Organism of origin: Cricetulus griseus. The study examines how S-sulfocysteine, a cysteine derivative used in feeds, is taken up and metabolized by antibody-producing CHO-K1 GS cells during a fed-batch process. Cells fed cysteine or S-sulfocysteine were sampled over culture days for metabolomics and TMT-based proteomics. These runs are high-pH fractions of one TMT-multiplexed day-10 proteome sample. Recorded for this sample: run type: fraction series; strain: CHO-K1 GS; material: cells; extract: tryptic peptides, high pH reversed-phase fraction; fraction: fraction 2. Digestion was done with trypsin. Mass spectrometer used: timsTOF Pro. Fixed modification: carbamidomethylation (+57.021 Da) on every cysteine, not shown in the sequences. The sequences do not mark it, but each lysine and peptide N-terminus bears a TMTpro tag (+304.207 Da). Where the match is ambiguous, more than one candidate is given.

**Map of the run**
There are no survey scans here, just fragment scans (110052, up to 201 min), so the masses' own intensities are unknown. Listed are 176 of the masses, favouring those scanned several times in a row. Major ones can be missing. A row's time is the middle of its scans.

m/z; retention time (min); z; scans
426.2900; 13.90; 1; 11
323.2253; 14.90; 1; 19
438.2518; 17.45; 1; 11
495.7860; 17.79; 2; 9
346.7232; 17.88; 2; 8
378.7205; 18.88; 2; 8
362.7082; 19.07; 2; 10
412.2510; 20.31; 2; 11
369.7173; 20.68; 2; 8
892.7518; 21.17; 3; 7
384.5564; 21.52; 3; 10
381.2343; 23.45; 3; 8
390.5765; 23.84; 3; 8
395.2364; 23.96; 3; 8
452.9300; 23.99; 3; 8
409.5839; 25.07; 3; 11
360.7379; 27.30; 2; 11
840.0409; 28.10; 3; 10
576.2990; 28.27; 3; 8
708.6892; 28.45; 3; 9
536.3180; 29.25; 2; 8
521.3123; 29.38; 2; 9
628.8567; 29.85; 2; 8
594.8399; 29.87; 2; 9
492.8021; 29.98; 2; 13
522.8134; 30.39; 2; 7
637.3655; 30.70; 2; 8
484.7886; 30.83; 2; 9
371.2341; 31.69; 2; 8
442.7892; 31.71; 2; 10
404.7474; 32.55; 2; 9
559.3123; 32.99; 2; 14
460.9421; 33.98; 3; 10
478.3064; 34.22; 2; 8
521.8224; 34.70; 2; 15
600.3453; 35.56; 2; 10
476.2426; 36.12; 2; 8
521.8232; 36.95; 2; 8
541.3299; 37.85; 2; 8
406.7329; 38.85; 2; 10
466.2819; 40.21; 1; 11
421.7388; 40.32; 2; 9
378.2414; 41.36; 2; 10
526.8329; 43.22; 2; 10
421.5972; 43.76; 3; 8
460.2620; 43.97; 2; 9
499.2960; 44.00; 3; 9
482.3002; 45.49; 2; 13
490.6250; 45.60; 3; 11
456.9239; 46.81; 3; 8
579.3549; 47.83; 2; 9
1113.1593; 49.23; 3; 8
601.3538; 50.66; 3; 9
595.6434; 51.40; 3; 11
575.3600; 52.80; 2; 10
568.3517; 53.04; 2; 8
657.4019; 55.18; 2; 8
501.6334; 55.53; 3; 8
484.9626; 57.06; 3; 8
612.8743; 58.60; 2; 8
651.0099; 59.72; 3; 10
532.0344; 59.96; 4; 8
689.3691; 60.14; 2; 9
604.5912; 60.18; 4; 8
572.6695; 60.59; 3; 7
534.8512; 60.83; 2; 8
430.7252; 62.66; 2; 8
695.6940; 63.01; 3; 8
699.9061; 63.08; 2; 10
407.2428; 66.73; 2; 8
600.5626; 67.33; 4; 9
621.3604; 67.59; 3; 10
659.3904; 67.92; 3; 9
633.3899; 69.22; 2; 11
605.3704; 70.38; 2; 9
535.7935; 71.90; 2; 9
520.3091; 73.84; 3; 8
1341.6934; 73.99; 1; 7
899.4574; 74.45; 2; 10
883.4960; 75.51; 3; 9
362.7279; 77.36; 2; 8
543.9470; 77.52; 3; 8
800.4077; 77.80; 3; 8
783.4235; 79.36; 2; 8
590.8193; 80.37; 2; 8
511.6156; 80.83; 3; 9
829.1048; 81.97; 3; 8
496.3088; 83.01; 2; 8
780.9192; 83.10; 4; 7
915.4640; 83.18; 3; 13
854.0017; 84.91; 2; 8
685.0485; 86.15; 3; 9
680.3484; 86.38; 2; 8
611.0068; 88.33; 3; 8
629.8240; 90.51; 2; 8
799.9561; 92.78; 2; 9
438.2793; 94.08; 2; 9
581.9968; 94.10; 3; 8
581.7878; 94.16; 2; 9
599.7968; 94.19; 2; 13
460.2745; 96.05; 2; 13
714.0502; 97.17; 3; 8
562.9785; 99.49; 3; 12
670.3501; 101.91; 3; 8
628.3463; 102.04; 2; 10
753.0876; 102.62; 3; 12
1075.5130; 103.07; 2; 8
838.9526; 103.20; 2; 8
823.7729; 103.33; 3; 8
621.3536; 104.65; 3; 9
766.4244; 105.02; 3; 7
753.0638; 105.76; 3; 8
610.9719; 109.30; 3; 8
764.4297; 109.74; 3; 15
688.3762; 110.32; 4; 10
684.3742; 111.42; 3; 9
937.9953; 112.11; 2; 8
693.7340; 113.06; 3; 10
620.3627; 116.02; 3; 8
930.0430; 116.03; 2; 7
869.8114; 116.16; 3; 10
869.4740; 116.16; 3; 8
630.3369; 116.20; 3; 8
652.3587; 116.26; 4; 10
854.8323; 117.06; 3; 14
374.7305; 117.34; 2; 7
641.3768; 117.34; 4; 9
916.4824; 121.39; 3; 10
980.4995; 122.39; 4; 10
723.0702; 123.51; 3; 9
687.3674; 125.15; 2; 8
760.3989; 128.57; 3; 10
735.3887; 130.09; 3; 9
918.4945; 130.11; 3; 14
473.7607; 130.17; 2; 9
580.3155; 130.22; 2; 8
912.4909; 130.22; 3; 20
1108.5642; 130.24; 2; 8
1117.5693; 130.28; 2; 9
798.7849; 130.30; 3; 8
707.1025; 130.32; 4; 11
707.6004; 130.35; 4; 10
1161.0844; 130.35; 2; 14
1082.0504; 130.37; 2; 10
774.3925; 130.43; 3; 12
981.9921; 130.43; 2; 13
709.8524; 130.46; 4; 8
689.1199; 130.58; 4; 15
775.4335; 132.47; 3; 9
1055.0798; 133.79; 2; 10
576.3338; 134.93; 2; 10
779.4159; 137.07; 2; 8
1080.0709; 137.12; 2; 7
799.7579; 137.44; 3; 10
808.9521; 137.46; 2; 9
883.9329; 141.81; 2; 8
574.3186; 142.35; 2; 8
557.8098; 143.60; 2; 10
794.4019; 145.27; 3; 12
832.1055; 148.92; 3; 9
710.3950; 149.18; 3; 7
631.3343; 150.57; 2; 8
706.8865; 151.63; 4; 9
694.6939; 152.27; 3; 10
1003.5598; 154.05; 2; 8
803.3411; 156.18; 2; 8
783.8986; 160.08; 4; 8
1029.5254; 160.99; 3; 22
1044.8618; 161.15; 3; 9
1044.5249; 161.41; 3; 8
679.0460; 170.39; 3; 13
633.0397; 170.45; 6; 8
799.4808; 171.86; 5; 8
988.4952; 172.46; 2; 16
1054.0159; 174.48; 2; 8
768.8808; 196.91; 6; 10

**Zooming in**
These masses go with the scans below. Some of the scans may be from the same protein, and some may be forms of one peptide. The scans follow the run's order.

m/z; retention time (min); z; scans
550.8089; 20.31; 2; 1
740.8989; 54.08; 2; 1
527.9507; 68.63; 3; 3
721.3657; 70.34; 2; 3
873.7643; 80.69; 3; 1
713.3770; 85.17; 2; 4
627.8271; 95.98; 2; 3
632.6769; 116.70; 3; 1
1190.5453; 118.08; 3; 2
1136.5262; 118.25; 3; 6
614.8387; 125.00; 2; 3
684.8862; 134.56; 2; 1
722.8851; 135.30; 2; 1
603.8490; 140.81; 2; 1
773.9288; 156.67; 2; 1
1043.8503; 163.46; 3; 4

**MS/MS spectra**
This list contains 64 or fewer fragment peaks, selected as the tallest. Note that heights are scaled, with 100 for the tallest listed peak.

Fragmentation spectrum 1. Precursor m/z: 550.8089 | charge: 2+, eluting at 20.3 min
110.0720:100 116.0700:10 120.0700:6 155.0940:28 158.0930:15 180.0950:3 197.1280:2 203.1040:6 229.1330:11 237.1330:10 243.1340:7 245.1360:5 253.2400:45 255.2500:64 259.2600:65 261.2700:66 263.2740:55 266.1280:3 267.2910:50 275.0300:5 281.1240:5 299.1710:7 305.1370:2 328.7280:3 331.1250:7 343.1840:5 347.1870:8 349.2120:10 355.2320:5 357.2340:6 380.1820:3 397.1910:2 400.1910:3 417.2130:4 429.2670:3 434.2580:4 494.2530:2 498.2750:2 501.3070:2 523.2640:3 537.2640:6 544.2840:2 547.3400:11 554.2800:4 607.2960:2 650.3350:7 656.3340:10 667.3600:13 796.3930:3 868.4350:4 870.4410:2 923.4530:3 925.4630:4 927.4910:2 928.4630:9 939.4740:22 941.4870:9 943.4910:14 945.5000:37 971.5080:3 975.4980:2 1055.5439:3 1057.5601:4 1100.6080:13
Hits:
1. ELHQGGR [strong]
Assignments: y4 at 417.21, y5 at 554.28, y6 at 667.36, b1 at 434.26, b2 at 547.34, y1-17 at 158.09, y4-17 at 400.19, y6-17 at 650.34, prec at 1100.61, imm(H) at 110.07

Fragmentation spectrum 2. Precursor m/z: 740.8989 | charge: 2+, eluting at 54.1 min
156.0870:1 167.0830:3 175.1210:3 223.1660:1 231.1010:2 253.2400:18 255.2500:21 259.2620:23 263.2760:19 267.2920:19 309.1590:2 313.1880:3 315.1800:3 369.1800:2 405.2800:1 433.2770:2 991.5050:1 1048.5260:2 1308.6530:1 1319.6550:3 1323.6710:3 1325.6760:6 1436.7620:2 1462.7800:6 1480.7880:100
Hits:
1. QGPSLTTTESR [moderate]
Assignments: y1 at 175.12, y9 at 991.51, y10 at 1048.53, b1 at 433.28, a1 at 405.28, prec at 1480.79

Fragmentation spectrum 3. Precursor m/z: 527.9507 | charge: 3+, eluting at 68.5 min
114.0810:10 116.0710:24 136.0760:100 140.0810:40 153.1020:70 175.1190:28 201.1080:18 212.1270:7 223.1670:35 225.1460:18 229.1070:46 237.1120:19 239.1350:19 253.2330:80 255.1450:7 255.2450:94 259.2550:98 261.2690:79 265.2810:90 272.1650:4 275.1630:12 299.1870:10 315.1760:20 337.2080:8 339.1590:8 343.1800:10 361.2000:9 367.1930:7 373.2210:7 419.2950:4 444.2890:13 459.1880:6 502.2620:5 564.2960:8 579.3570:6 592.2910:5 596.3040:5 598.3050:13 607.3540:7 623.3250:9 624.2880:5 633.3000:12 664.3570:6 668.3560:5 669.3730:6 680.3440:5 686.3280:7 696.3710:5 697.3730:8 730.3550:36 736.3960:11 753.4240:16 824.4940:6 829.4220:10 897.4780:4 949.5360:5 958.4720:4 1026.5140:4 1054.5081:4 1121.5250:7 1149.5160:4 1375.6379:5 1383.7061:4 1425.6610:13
Hits:
1. RYEVPMETPR [very strong]
Assignments: y1 at 175.12, y3 at 373.22, y4 at 502.26, y5 at 633.30, y6 at 730.36, y7 at 829.42, y8 at 958.47, y9 at 1121.53, b3 at 753.42, b5 at 949.54, y2-17 at 255.15, b2-17 at 607.35, b3-17 at 736.40, b7-18^2+ at 596.30, internal-PMET at 459.19, imm(Y) at 136.08

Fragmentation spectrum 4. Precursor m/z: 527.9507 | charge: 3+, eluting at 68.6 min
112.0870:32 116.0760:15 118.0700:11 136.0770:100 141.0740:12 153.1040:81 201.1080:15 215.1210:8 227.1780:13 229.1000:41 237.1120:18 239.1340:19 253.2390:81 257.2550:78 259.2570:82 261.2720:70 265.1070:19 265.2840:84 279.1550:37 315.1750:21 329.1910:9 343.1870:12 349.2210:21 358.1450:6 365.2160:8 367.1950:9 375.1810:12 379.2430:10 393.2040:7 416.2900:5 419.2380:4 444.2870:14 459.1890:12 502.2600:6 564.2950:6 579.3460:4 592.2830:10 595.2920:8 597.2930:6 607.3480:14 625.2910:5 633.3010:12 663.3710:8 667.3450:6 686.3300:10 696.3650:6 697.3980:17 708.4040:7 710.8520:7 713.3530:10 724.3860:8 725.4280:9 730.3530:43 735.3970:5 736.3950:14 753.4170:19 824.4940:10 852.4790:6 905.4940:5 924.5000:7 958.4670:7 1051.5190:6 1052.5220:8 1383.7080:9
Same precursor as scan 3 and at about the same time. Recurring here: that scan's b3, y4, y5, y6 and y8.
Hits:
1. RYEVPMETPR [very strong]
Assignments: y4 at 502.26, y5 at 633.30, y6 at 730.35, y8 at 958.47, b3 at 753.42, b4 at 852.48, b2-17 at 607.35, b3-17 at 736.40, a3 at 725.43, a4 at 824.49, imm(R-17) at 112.09, imm(Y) at 136.08

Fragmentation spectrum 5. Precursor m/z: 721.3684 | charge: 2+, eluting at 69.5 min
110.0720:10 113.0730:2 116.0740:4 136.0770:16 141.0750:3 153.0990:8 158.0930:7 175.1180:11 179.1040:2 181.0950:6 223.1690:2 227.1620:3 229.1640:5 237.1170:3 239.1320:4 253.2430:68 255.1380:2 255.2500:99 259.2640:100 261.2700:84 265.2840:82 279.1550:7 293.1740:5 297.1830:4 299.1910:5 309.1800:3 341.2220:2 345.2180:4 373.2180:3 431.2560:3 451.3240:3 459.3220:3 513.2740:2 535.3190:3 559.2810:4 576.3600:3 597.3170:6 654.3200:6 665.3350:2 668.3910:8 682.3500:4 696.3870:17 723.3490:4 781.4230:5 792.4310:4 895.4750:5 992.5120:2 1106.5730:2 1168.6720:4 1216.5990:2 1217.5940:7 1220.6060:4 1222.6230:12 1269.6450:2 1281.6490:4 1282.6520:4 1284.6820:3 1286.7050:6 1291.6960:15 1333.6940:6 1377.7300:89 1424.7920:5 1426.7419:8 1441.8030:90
Hits:
1. YEVPM[+15.9949]ETPR [strong]
Assignments: y1 at 175.12, y3 at 373.22, b2 at 597.32, b3 at 696.39, y1-17 at 158.09, y6-64 at 682.35, y7-64 at 781.42, b7-64 at 1106.57, a3 at 668.39, imm(Y) at 136.08

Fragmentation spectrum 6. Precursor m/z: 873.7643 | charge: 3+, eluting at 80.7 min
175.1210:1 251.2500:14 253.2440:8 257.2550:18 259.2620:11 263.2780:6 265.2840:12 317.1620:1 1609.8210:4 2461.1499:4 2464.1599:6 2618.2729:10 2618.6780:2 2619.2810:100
Hits:
1. FDCAPDKGISQEQCEAR [weak]
Assignments: y1 at 175.12, y11 at 1609.82, prec at 2619.28

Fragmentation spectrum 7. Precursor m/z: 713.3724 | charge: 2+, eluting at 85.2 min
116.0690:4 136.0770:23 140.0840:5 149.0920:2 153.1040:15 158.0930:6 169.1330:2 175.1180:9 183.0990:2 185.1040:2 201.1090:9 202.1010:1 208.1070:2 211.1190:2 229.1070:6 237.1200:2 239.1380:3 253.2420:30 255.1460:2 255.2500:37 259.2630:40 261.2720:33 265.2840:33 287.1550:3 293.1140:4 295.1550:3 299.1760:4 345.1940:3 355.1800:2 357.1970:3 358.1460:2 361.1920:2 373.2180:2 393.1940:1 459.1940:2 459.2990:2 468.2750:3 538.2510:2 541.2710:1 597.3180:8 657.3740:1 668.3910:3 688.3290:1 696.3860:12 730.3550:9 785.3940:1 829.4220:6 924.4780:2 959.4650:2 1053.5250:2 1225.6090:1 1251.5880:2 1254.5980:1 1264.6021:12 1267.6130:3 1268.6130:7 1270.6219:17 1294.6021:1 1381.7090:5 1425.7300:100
Compared with scan 5, this peptide measures about 15.99 Da lighter. The peaks in common include that scan's b2, b3, y1 and y3.
Hits:
1. YEVPMETPR [very strong]
Assignments: y1 at 175.12, y3 at 373.22, y6 at 730.36, y7 at 829.42, b1 at 468.28, b2 at 597.32, b3 at 696.39, b5 at 924.48, b6 at 1053.53, y1-17 at 158.09, y2-17 at 255.15, a3 at 668.39, prec at 1425.73, imm(Y) at 136.08

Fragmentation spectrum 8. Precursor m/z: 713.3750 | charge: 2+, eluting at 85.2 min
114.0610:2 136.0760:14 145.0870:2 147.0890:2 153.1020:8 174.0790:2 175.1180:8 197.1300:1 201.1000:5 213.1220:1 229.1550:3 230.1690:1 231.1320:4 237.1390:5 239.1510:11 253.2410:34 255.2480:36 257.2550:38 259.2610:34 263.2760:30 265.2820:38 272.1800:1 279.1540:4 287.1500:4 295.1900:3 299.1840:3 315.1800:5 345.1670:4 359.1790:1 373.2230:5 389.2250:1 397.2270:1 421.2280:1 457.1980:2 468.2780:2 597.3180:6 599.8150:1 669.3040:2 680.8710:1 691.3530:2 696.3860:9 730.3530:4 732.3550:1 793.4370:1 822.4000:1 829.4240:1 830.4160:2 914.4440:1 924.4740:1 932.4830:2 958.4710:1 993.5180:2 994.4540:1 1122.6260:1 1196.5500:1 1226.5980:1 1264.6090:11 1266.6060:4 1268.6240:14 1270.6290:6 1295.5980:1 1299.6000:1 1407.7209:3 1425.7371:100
Same precursor as scan 7 and at about the same time. Recurring here: that scan's b1, b2, b3, b5, y1, y3, y6 and y7.
Hits:
1. YEVPMETPR [strong]
Assignments: y1 at 175.12, y3 at 373.22, y6 at 730.35, y7 at 829.42, y8 at 958.47, b1 at 468.28, b2 at 597.32, b3 at 696.39, b4 at 793.44, b5 at 924.47, prec at 1425.74, imm(Y) at 136.08

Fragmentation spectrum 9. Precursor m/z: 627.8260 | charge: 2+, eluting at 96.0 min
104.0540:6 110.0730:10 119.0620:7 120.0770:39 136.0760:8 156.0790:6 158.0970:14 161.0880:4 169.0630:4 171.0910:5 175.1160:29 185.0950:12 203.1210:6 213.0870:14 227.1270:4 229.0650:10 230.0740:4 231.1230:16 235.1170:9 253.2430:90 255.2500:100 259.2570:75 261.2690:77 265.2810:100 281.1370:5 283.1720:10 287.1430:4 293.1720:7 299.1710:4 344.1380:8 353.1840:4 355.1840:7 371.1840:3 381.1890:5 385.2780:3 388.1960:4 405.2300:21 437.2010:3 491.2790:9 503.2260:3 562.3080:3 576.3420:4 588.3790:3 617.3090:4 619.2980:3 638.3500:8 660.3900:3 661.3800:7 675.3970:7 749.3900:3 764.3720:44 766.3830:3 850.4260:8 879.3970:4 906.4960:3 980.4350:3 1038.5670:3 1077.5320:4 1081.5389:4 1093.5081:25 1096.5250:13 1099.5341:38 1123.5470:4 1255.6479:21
Hits:
1. ADFPDMVR [weak]
Assignments: y1 at 175.12, y3 at 405.23, y5 at 617.31, y6 at 764.37, y7 at 879.40, b2 at 491.28, b3 at 638.35, b5 at 850.43, y3-17 at 388.20, y4-17 at 503.23, imm(M) at 104.05

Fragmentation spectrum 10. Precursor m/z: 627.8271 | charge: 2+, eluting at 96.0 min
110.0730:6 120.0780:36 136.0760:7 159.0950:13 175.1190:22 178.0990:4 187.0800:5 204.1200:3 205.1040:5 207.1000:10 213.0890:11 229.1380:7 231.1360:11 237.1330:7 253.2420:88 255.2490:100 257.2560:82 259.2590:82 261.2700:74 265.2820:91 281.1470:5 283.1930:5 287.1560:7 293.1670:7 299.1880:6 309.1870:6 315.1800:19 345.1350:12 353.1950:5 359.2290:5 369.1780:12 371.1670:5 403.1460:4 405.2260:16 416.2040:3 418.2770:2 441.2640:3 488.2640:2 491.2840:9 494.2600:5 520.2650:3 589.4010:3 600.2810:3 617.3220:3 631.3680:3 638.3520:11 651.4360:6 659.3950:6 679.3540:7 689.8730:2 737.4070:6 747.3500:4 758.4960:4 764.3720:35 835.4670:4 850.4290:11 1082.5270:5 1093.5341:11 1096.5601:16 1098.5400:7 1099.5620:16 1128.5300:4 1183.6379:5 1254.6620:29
Hits:
1. ADFPDMVR [weak]
Assignments: y1 at 175.12, y3 at 405.23, y4 at 520.27, y6 at 764.37, b2 at 491.28, b3 at 638.35, b5 at 850.43, y5-17 at 600.28, y6-17 at 747.35, imm(F) at 120.08

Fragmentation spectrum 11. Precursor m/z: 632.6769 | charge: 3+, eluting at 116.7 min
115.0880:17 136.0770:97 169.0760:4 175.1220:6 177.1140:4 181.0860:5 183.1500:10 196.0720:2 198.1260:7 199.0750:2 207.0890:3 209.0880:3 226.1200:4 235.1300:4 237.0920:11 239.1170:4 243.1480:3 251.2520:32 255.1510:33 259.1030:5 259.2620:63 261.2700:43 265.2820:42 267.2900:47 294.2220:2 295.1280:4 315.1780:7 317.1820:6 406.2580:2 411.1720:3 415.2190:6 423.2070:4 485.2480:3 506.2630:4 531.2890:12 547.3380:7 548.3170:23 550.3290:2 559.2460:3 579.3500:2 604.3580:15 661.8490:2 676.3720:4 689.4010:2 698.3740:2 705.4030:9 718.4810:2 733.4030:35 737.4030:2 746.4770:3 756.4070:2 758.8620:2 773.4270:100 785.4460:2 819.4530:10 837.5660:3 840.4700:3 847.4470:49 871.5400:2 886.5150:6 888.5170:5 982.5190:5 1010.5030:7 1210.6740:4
Hits:
1. IEGENYLPQPIYR [very strong]
Assignments: y1 at 175.12, y4 at 548.32, y5 at 676.37, y6 at 773.43, y7 at 886.52, b2 at 547.34, b3 at 604.36, b4 at 733.40, b5 at 847.45, b6 at 1010.50, y4-17 at 531.29, y6-17 at 756.41, a4 at 705.40, a5 at 819.45, a6 at 982.52, internal-PQ at 226.12, imm(Y) at 136.08

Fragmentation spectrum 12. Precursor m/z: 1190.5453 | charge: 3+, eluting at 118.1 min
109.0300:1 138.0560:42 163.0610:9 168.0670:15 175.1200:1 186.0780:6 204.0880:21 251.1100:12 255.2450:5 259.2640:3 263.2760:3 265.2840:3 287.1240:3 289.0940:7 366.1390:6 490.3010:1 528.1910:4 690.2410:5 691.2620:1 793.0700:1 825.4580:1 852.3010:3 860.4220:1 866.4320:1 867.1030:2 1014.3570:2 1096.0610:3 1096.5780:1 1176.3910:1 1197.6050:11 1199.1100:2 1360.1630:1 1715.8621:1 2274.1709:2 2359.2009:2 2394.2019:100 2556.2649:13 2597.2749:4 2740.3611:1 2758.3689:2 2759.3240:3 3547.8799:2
Hits: unknown

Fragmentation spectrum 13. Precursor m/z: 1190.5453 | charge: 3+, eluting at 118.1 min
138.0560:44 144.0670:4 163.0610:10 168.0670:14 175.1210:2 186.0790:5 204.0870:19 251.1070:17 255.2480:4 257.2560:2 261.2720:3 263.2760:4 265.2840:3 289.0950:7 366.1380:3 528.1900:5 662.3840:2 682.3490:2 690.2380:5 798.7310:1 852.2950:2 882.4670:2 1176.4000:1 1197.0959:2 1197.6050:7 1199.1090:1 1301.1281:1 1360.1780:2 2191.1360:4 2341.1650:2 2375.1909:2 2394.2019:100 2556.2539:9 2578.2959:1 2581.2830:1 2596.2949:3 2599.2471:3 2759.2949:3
Hits: not identified

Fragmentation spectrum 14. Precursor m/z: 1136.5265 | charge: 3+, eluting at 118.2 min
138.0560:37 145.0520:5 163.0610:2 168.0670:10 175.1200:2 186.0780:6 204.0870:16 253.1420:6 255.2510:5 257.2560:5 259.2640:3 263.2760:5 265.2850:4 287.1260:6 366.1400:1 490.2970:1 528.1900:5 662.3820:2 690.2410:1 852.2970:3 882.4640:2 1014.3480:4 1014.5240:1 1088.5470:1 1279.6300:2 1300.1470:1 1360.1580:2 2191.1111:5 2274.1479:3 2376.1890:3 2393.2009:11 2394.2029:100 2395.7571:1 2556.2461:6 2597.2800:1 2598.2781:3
Hits:
1. LEN[+1216.4229]LSSTEMGYTATLTR [strong]
Assignments: y1 at 175.12, y4 at 490.30, y6 at 662.38, y8 at 882.46, ox HexNAc fragment at 138.06, ox HexNAc-2H2O at 168.07, ox HexNAc-H2O at 186.08, ox HexNAc at 204.09, ox HexHexNAc at 366.14, ox Hex2HexNAc at 528.19, Y0 at 2191.11, Y1 at 2394.20, Y2 at 2597.28, Y2 isotope at 2598.28

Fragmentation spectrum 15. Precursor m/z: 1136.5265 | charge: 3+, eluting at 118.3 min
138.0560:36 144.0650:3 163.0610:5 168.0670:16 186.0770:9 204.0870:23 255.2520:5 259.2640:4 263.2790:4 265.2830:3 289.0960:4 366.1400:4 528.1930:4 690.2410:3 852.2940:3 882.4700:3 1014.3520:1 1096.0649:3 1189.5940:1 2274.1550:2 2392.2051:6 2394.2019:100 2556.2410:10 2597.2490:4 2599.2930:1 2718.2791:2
Hits: no confident match

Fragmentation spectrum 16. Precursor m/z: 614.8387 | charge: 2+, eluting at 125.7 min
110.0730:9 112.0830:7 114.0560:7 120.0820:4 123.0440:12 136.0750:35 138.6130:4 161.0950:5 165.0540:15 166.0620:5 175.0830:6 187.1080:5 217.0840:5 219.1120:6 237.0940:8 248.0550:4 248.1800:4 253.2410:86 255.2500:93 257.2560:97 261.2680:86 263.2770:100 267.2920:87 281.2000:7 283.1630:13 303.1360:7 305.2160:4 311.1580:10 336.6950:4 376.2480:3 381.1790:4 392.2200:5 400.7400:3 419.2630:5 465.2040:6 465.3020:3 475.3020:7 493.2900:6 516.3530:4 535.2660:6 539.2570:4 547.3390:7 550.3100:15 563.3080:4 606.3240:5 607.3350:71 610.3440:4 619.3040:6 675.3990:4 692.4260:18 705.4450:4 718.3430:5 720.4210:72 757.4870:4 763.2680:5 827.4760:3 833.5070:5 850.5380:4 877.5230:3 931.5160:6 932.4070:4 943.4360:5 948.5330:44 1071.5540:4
Hits:
1. STGGILDVY [very strong]
Assignments: b2 at 493.29, b3 at 550.31, b4 at 607.34, b5 at 720.42, b6 at 833.51, b7 at 948.53, a2 at 465.30, a5 at 692.43, prec-17^2+ at 606.32, imm(Y) at 136.08, cleaved tag at 305.22

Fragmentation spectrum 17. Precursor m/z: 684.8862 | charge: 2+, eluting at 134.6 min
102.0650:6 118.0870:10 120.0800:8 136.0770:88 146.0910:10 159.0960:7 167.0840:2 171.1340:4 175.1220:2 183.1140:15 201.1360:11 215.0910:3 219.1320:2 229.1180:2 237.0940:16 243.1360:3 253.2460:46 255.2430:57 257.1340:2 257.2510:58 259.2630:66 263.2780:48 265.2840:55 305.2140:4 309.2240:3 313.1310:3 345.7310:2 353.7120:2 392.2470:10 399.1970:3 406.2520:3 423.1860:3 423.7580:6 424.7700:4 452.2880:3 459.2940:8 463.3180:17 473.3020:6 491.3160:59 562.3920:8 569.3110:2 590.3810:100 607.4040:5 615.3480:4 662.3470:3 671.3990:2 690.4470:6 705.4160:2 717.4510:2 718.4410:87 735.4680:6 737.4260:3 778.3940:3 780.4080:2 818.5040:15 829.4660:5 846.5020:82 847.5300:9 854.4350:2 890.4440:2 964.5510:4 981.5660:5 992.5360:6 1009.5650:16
Hits:
1. SVVQQYLEV [very strong]
Assignments: y1 at 118.09, b1 at 392.25, b2 at 491.32, b3 at 590.38, b4 at 718.44, b5 at 846.50, b6 at 1009.57, y2-18 at 229.12, b2-18 at 473.30, b6-17 at 992.54, a2 at 463.32, a3 at 562.39, a4 at 690.45, a5 at 818.50, a6 at 981.57, internal-LE at 243.14, imm(Y) at 136.08, cleaved tag at 305.21

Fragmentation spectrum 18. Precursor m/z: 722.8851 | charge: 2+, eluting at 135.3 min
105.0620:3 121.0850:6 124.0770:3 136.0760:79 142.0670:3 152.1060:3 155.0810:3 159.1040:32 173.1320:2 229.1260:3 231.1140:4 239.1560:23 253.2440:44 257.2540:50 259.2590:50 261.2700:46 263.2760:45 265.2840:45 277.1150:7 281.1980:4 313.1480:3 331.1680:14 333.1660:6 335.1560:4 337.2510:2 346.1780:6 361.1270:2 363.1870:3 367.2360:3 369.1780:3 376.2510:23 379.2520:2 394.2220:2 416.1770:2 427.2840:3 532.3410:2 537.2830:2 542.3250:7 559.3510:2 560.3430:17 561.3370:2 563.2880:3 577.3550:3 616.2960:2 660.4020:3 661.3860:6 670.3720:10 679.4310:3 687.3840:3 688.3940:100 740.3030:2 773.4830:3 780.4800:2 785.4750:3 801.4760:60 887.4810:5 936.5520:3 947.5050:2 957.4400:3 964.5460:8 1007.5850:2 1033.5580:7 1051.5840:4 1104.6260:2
Hits:
1. APSQLYSVEF [strong]
Assignments: b1 at 376.25, b3 at 560.34, b4 at 688.39, b5 at 801.48, b6 at 964.55, b7 at 1051.58, y2-18 at 277.12, b3-18 at 542.33, b4-18 at 670.37, b6-17 at 947.51, b7-18 at 1033.56, a3 at 532.34, a4 at 660.40, a5 at 773.48, a6 at 936.55, imm(Y) at 136.08

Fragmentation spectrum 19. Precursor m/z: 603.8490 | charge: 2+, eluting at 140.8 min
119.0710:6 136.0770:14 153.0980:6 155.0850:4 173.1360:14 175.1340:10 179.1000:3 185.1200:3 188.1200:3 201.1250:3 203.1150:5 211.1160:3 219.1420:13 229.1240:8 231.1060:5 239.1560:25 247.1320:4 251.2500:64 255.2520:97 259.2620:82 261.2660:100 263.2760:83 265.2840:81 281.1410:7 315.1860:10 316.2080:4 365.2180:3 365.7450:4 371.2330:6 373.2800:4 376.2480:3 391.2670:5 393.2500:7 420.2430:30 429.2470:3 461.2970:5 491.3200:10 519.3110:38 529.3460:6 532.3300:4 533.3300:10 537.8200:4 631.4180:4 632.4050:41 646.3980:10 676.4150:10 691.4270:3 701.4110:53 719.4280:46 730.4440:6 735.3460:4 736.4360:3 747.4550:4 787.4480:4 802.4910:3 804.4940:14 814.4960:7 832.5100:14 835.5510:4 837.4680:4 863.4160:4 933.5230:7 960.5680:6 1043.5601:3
Hits:
1. DVLSLQLD [very strong]
Assignments: y2 at 247.13, y7 at 787.45, b1 at 420.24, b2 at 519.31, b3 at 632.41, b4 at 719.43, b5 at 832.51, b6 at 960.57, b4-18 at 701.41, b5-18 at 814.50, a2 at 491.32

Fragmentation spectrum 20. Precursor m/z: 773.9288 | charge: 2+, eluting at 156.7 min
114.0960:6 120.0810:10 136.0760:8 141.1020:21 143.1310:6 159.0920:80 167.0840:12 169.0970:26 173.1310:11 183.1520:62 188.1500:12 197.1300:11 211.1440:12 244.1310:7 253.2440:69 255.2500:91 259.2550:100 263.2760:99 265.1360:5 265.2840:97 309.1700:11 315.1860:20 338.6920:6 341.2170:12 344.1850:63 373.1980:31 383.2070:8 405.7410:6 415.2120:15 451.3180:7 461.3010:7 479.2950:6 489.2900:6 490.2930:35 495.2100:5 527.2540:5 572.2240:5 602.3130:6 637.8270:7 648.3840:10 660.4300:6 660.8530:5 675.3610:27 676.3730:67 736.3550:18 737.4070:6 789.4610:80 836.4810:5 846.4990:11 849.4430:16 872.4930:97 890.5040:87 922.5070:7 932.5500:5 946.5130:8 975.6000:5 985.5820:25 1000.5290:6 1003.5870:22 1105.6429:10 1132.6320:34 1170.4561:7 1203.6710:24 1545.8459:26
Hits:
1. GQWLTLEAPLD [very strong]
Assignments: y3 at 344.19, b2 at 490.29, b3 at 676.37, b4 at 789.46, b5 at 890.50, b6 at 1003.59, b7 at 1132.63, b8 at 1203.67, b5-18 at 872.49, b6-18 at 985.58, a3 at 648.38, a6 at 975.60, imm(W) at 159.09

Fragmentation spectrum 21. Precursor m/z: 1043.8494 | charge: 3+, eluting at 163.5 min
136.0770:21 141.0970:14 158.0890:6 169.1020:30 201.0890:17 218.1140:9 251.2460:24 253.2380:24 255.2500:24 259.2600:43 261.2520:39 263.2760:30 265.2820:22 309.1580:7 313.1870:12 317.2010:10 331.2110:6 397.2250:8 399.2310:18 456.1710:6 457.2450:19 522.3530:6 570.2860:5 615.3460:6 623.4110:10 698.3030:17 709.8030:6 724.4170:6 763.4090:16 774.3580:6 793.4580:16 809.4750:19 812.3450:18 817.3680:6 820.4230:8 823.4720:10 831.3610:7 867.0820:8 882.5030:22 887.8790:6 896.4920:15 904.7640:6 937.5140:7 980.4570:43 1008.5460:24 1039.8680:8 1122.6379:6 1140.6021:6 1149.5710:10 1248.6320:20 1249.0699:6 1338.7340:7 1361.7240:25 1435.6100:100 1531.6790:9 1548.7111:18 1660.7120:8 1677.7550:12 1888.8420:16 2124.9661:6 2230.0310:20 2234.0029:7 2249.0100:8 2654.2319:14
Hits:
1. GSQWGCPDNELENPPYVPAVVGGALQA [strong]
Assignments: y2 at 218.11, y7 at 615.35, y10 at 882.50, y14 at 1338.73, b4 at 763.41, b5 at 820.42, b6 at 980.46, b10 at 1435.61, b11 at 1548.71, b12 at 1677.76, b14 at 1888.84, y2-17 at 201.09, y3-18 at 313.19, b11-17 at 1531.68, b12-17 at 1660.71, b17-18 at 2230.03, b22-17 at 2654.23, internal-NPP at 309.16, internal-PDNE at 456.17, internal-PPYV at 457.25, internal-PDNELE at 698.30, imm(Y) at 136.08

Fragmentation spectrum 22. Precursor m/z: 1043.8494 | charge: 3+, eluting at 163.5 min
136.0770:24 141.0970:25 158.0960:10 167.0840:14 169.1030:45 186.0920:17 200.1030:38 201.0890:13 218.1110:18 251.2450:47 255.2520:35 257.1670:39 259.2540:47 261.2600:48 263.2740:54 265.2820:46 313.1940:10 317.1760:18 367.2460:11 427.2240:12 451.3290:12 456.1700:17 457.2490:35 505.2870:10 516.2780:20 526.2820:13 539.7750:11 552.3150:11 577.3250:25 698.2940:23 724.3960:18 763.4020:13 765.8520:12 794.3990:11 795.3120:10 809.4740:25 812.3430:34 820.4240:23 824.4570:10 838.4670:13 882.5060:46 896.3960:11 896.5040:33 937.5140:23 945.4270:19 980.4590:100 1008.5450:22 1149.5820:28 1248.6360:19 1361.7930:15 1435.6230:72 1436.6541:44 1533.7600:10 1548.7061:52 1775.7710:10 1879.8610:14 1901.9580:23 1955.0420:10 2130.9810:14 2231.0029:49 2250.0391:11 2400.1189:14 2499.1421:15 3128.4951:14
The same precursor as scan 21 and at about the same time. The peaks in common include scan 21's b4, b5, b6, b10, b11, y2 and y10.
Hits:
1. GSQWGCPDNELENPPYVPAVVGGALQA [strong]
Assignments: y2 at 218.11, y6 at 516.28, y10 at 882.51, b3 at 577.33, b4 at 763.40, b5 at 820.42, b6 at 980.46, b10 at 1435.62, b11 at 1548.71, y2-18 at 200.10, y2-17 at 201.09, b17-17 at 2231.00, internal-PDNE at 456.17, internal-PDNELE at 698.29, imm(Y) at 136.08

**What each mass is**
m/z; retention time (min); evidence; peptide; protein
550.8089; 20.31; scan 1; ELHQGGR; Lysosomal alpha-glucosidase (A0A8C2QK49)
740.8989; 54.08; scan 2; QGPSLTTTESR (uncertain); Lysosomal alpha-glucosidase (A0A8C2QK49), if the peptide is right
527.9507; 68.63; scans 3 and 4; RYEVPMETPR; Lysosomal alpha-glucosidase (A0A8C2QK49)
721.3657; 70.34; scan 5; YEVPM[+15.9949]ETPR; Lysosomal alpha-glucosidase (A0A8C2QK49)
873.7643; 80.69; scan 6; FDCAPDKGISQEQCEAR (uncertain); Lysosomal alpha-glucosidase (A0A8C2QK49), if the peptide is right
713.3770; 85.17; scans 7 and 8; YEVPMETPR; Lysosomal alpha-glucosidase (A0A8C2QK49)
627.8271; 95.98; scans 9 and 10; ADFPDMVR (uncertain); Lysosomal alpha-glucosidase (A0A8C2QK49), if the peptide is right
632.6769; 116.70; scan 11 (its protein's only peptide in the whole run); IEGENYLPQPIYR; Selenot (rests on one peptide)
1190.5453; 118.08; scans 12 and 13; unknown; -
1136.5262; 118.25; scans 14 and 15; LEN[+1216.4229]LSSTEMGYTATLTR; Lysosomal alpha-glucosidase (A0A8C2QK49)
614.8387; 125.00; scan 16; STGGILDVY; Lysosomal alpha-glucosidase (A0A8C2QK49)
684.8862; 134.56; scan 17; SVVQQYLEV; Lysosomal alpha-glucosidase (A0A8C2QK49)
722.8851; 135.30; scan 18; APSQLYSVEF; Lysosomal alpha-glucosidase (A0A8C2QK49)
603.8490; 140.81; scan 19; DVLSLQLD; Lysosomal alpha-glucosidase (A0A8C2QK49)
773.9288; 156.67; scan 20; GQWLTLEAPLD; Lysosomal alpha-glucosidase (A0A8C2QK49)
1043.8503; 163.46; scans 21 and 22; GSQWGCPDNELENPPYVPAVVGGALQA; Lysosomal alpha-glucosidase (A0A8C2QK49)

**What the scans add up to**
- Scans 1, 3, 4, 5, 7, 8, 14, 16, 17, 18, 19, 20, 21 and 22: 10 peptides of Lysosomal alpha-glucosidase (A0A8C2QK49). These scans cover residues 134-150, 159-166, 186-195, 200-209, 328-336, 345-353, 426-432, 524-550 and 801-811 of its 951 residues. Scans 2, 6, 9 and 10 may belong here too.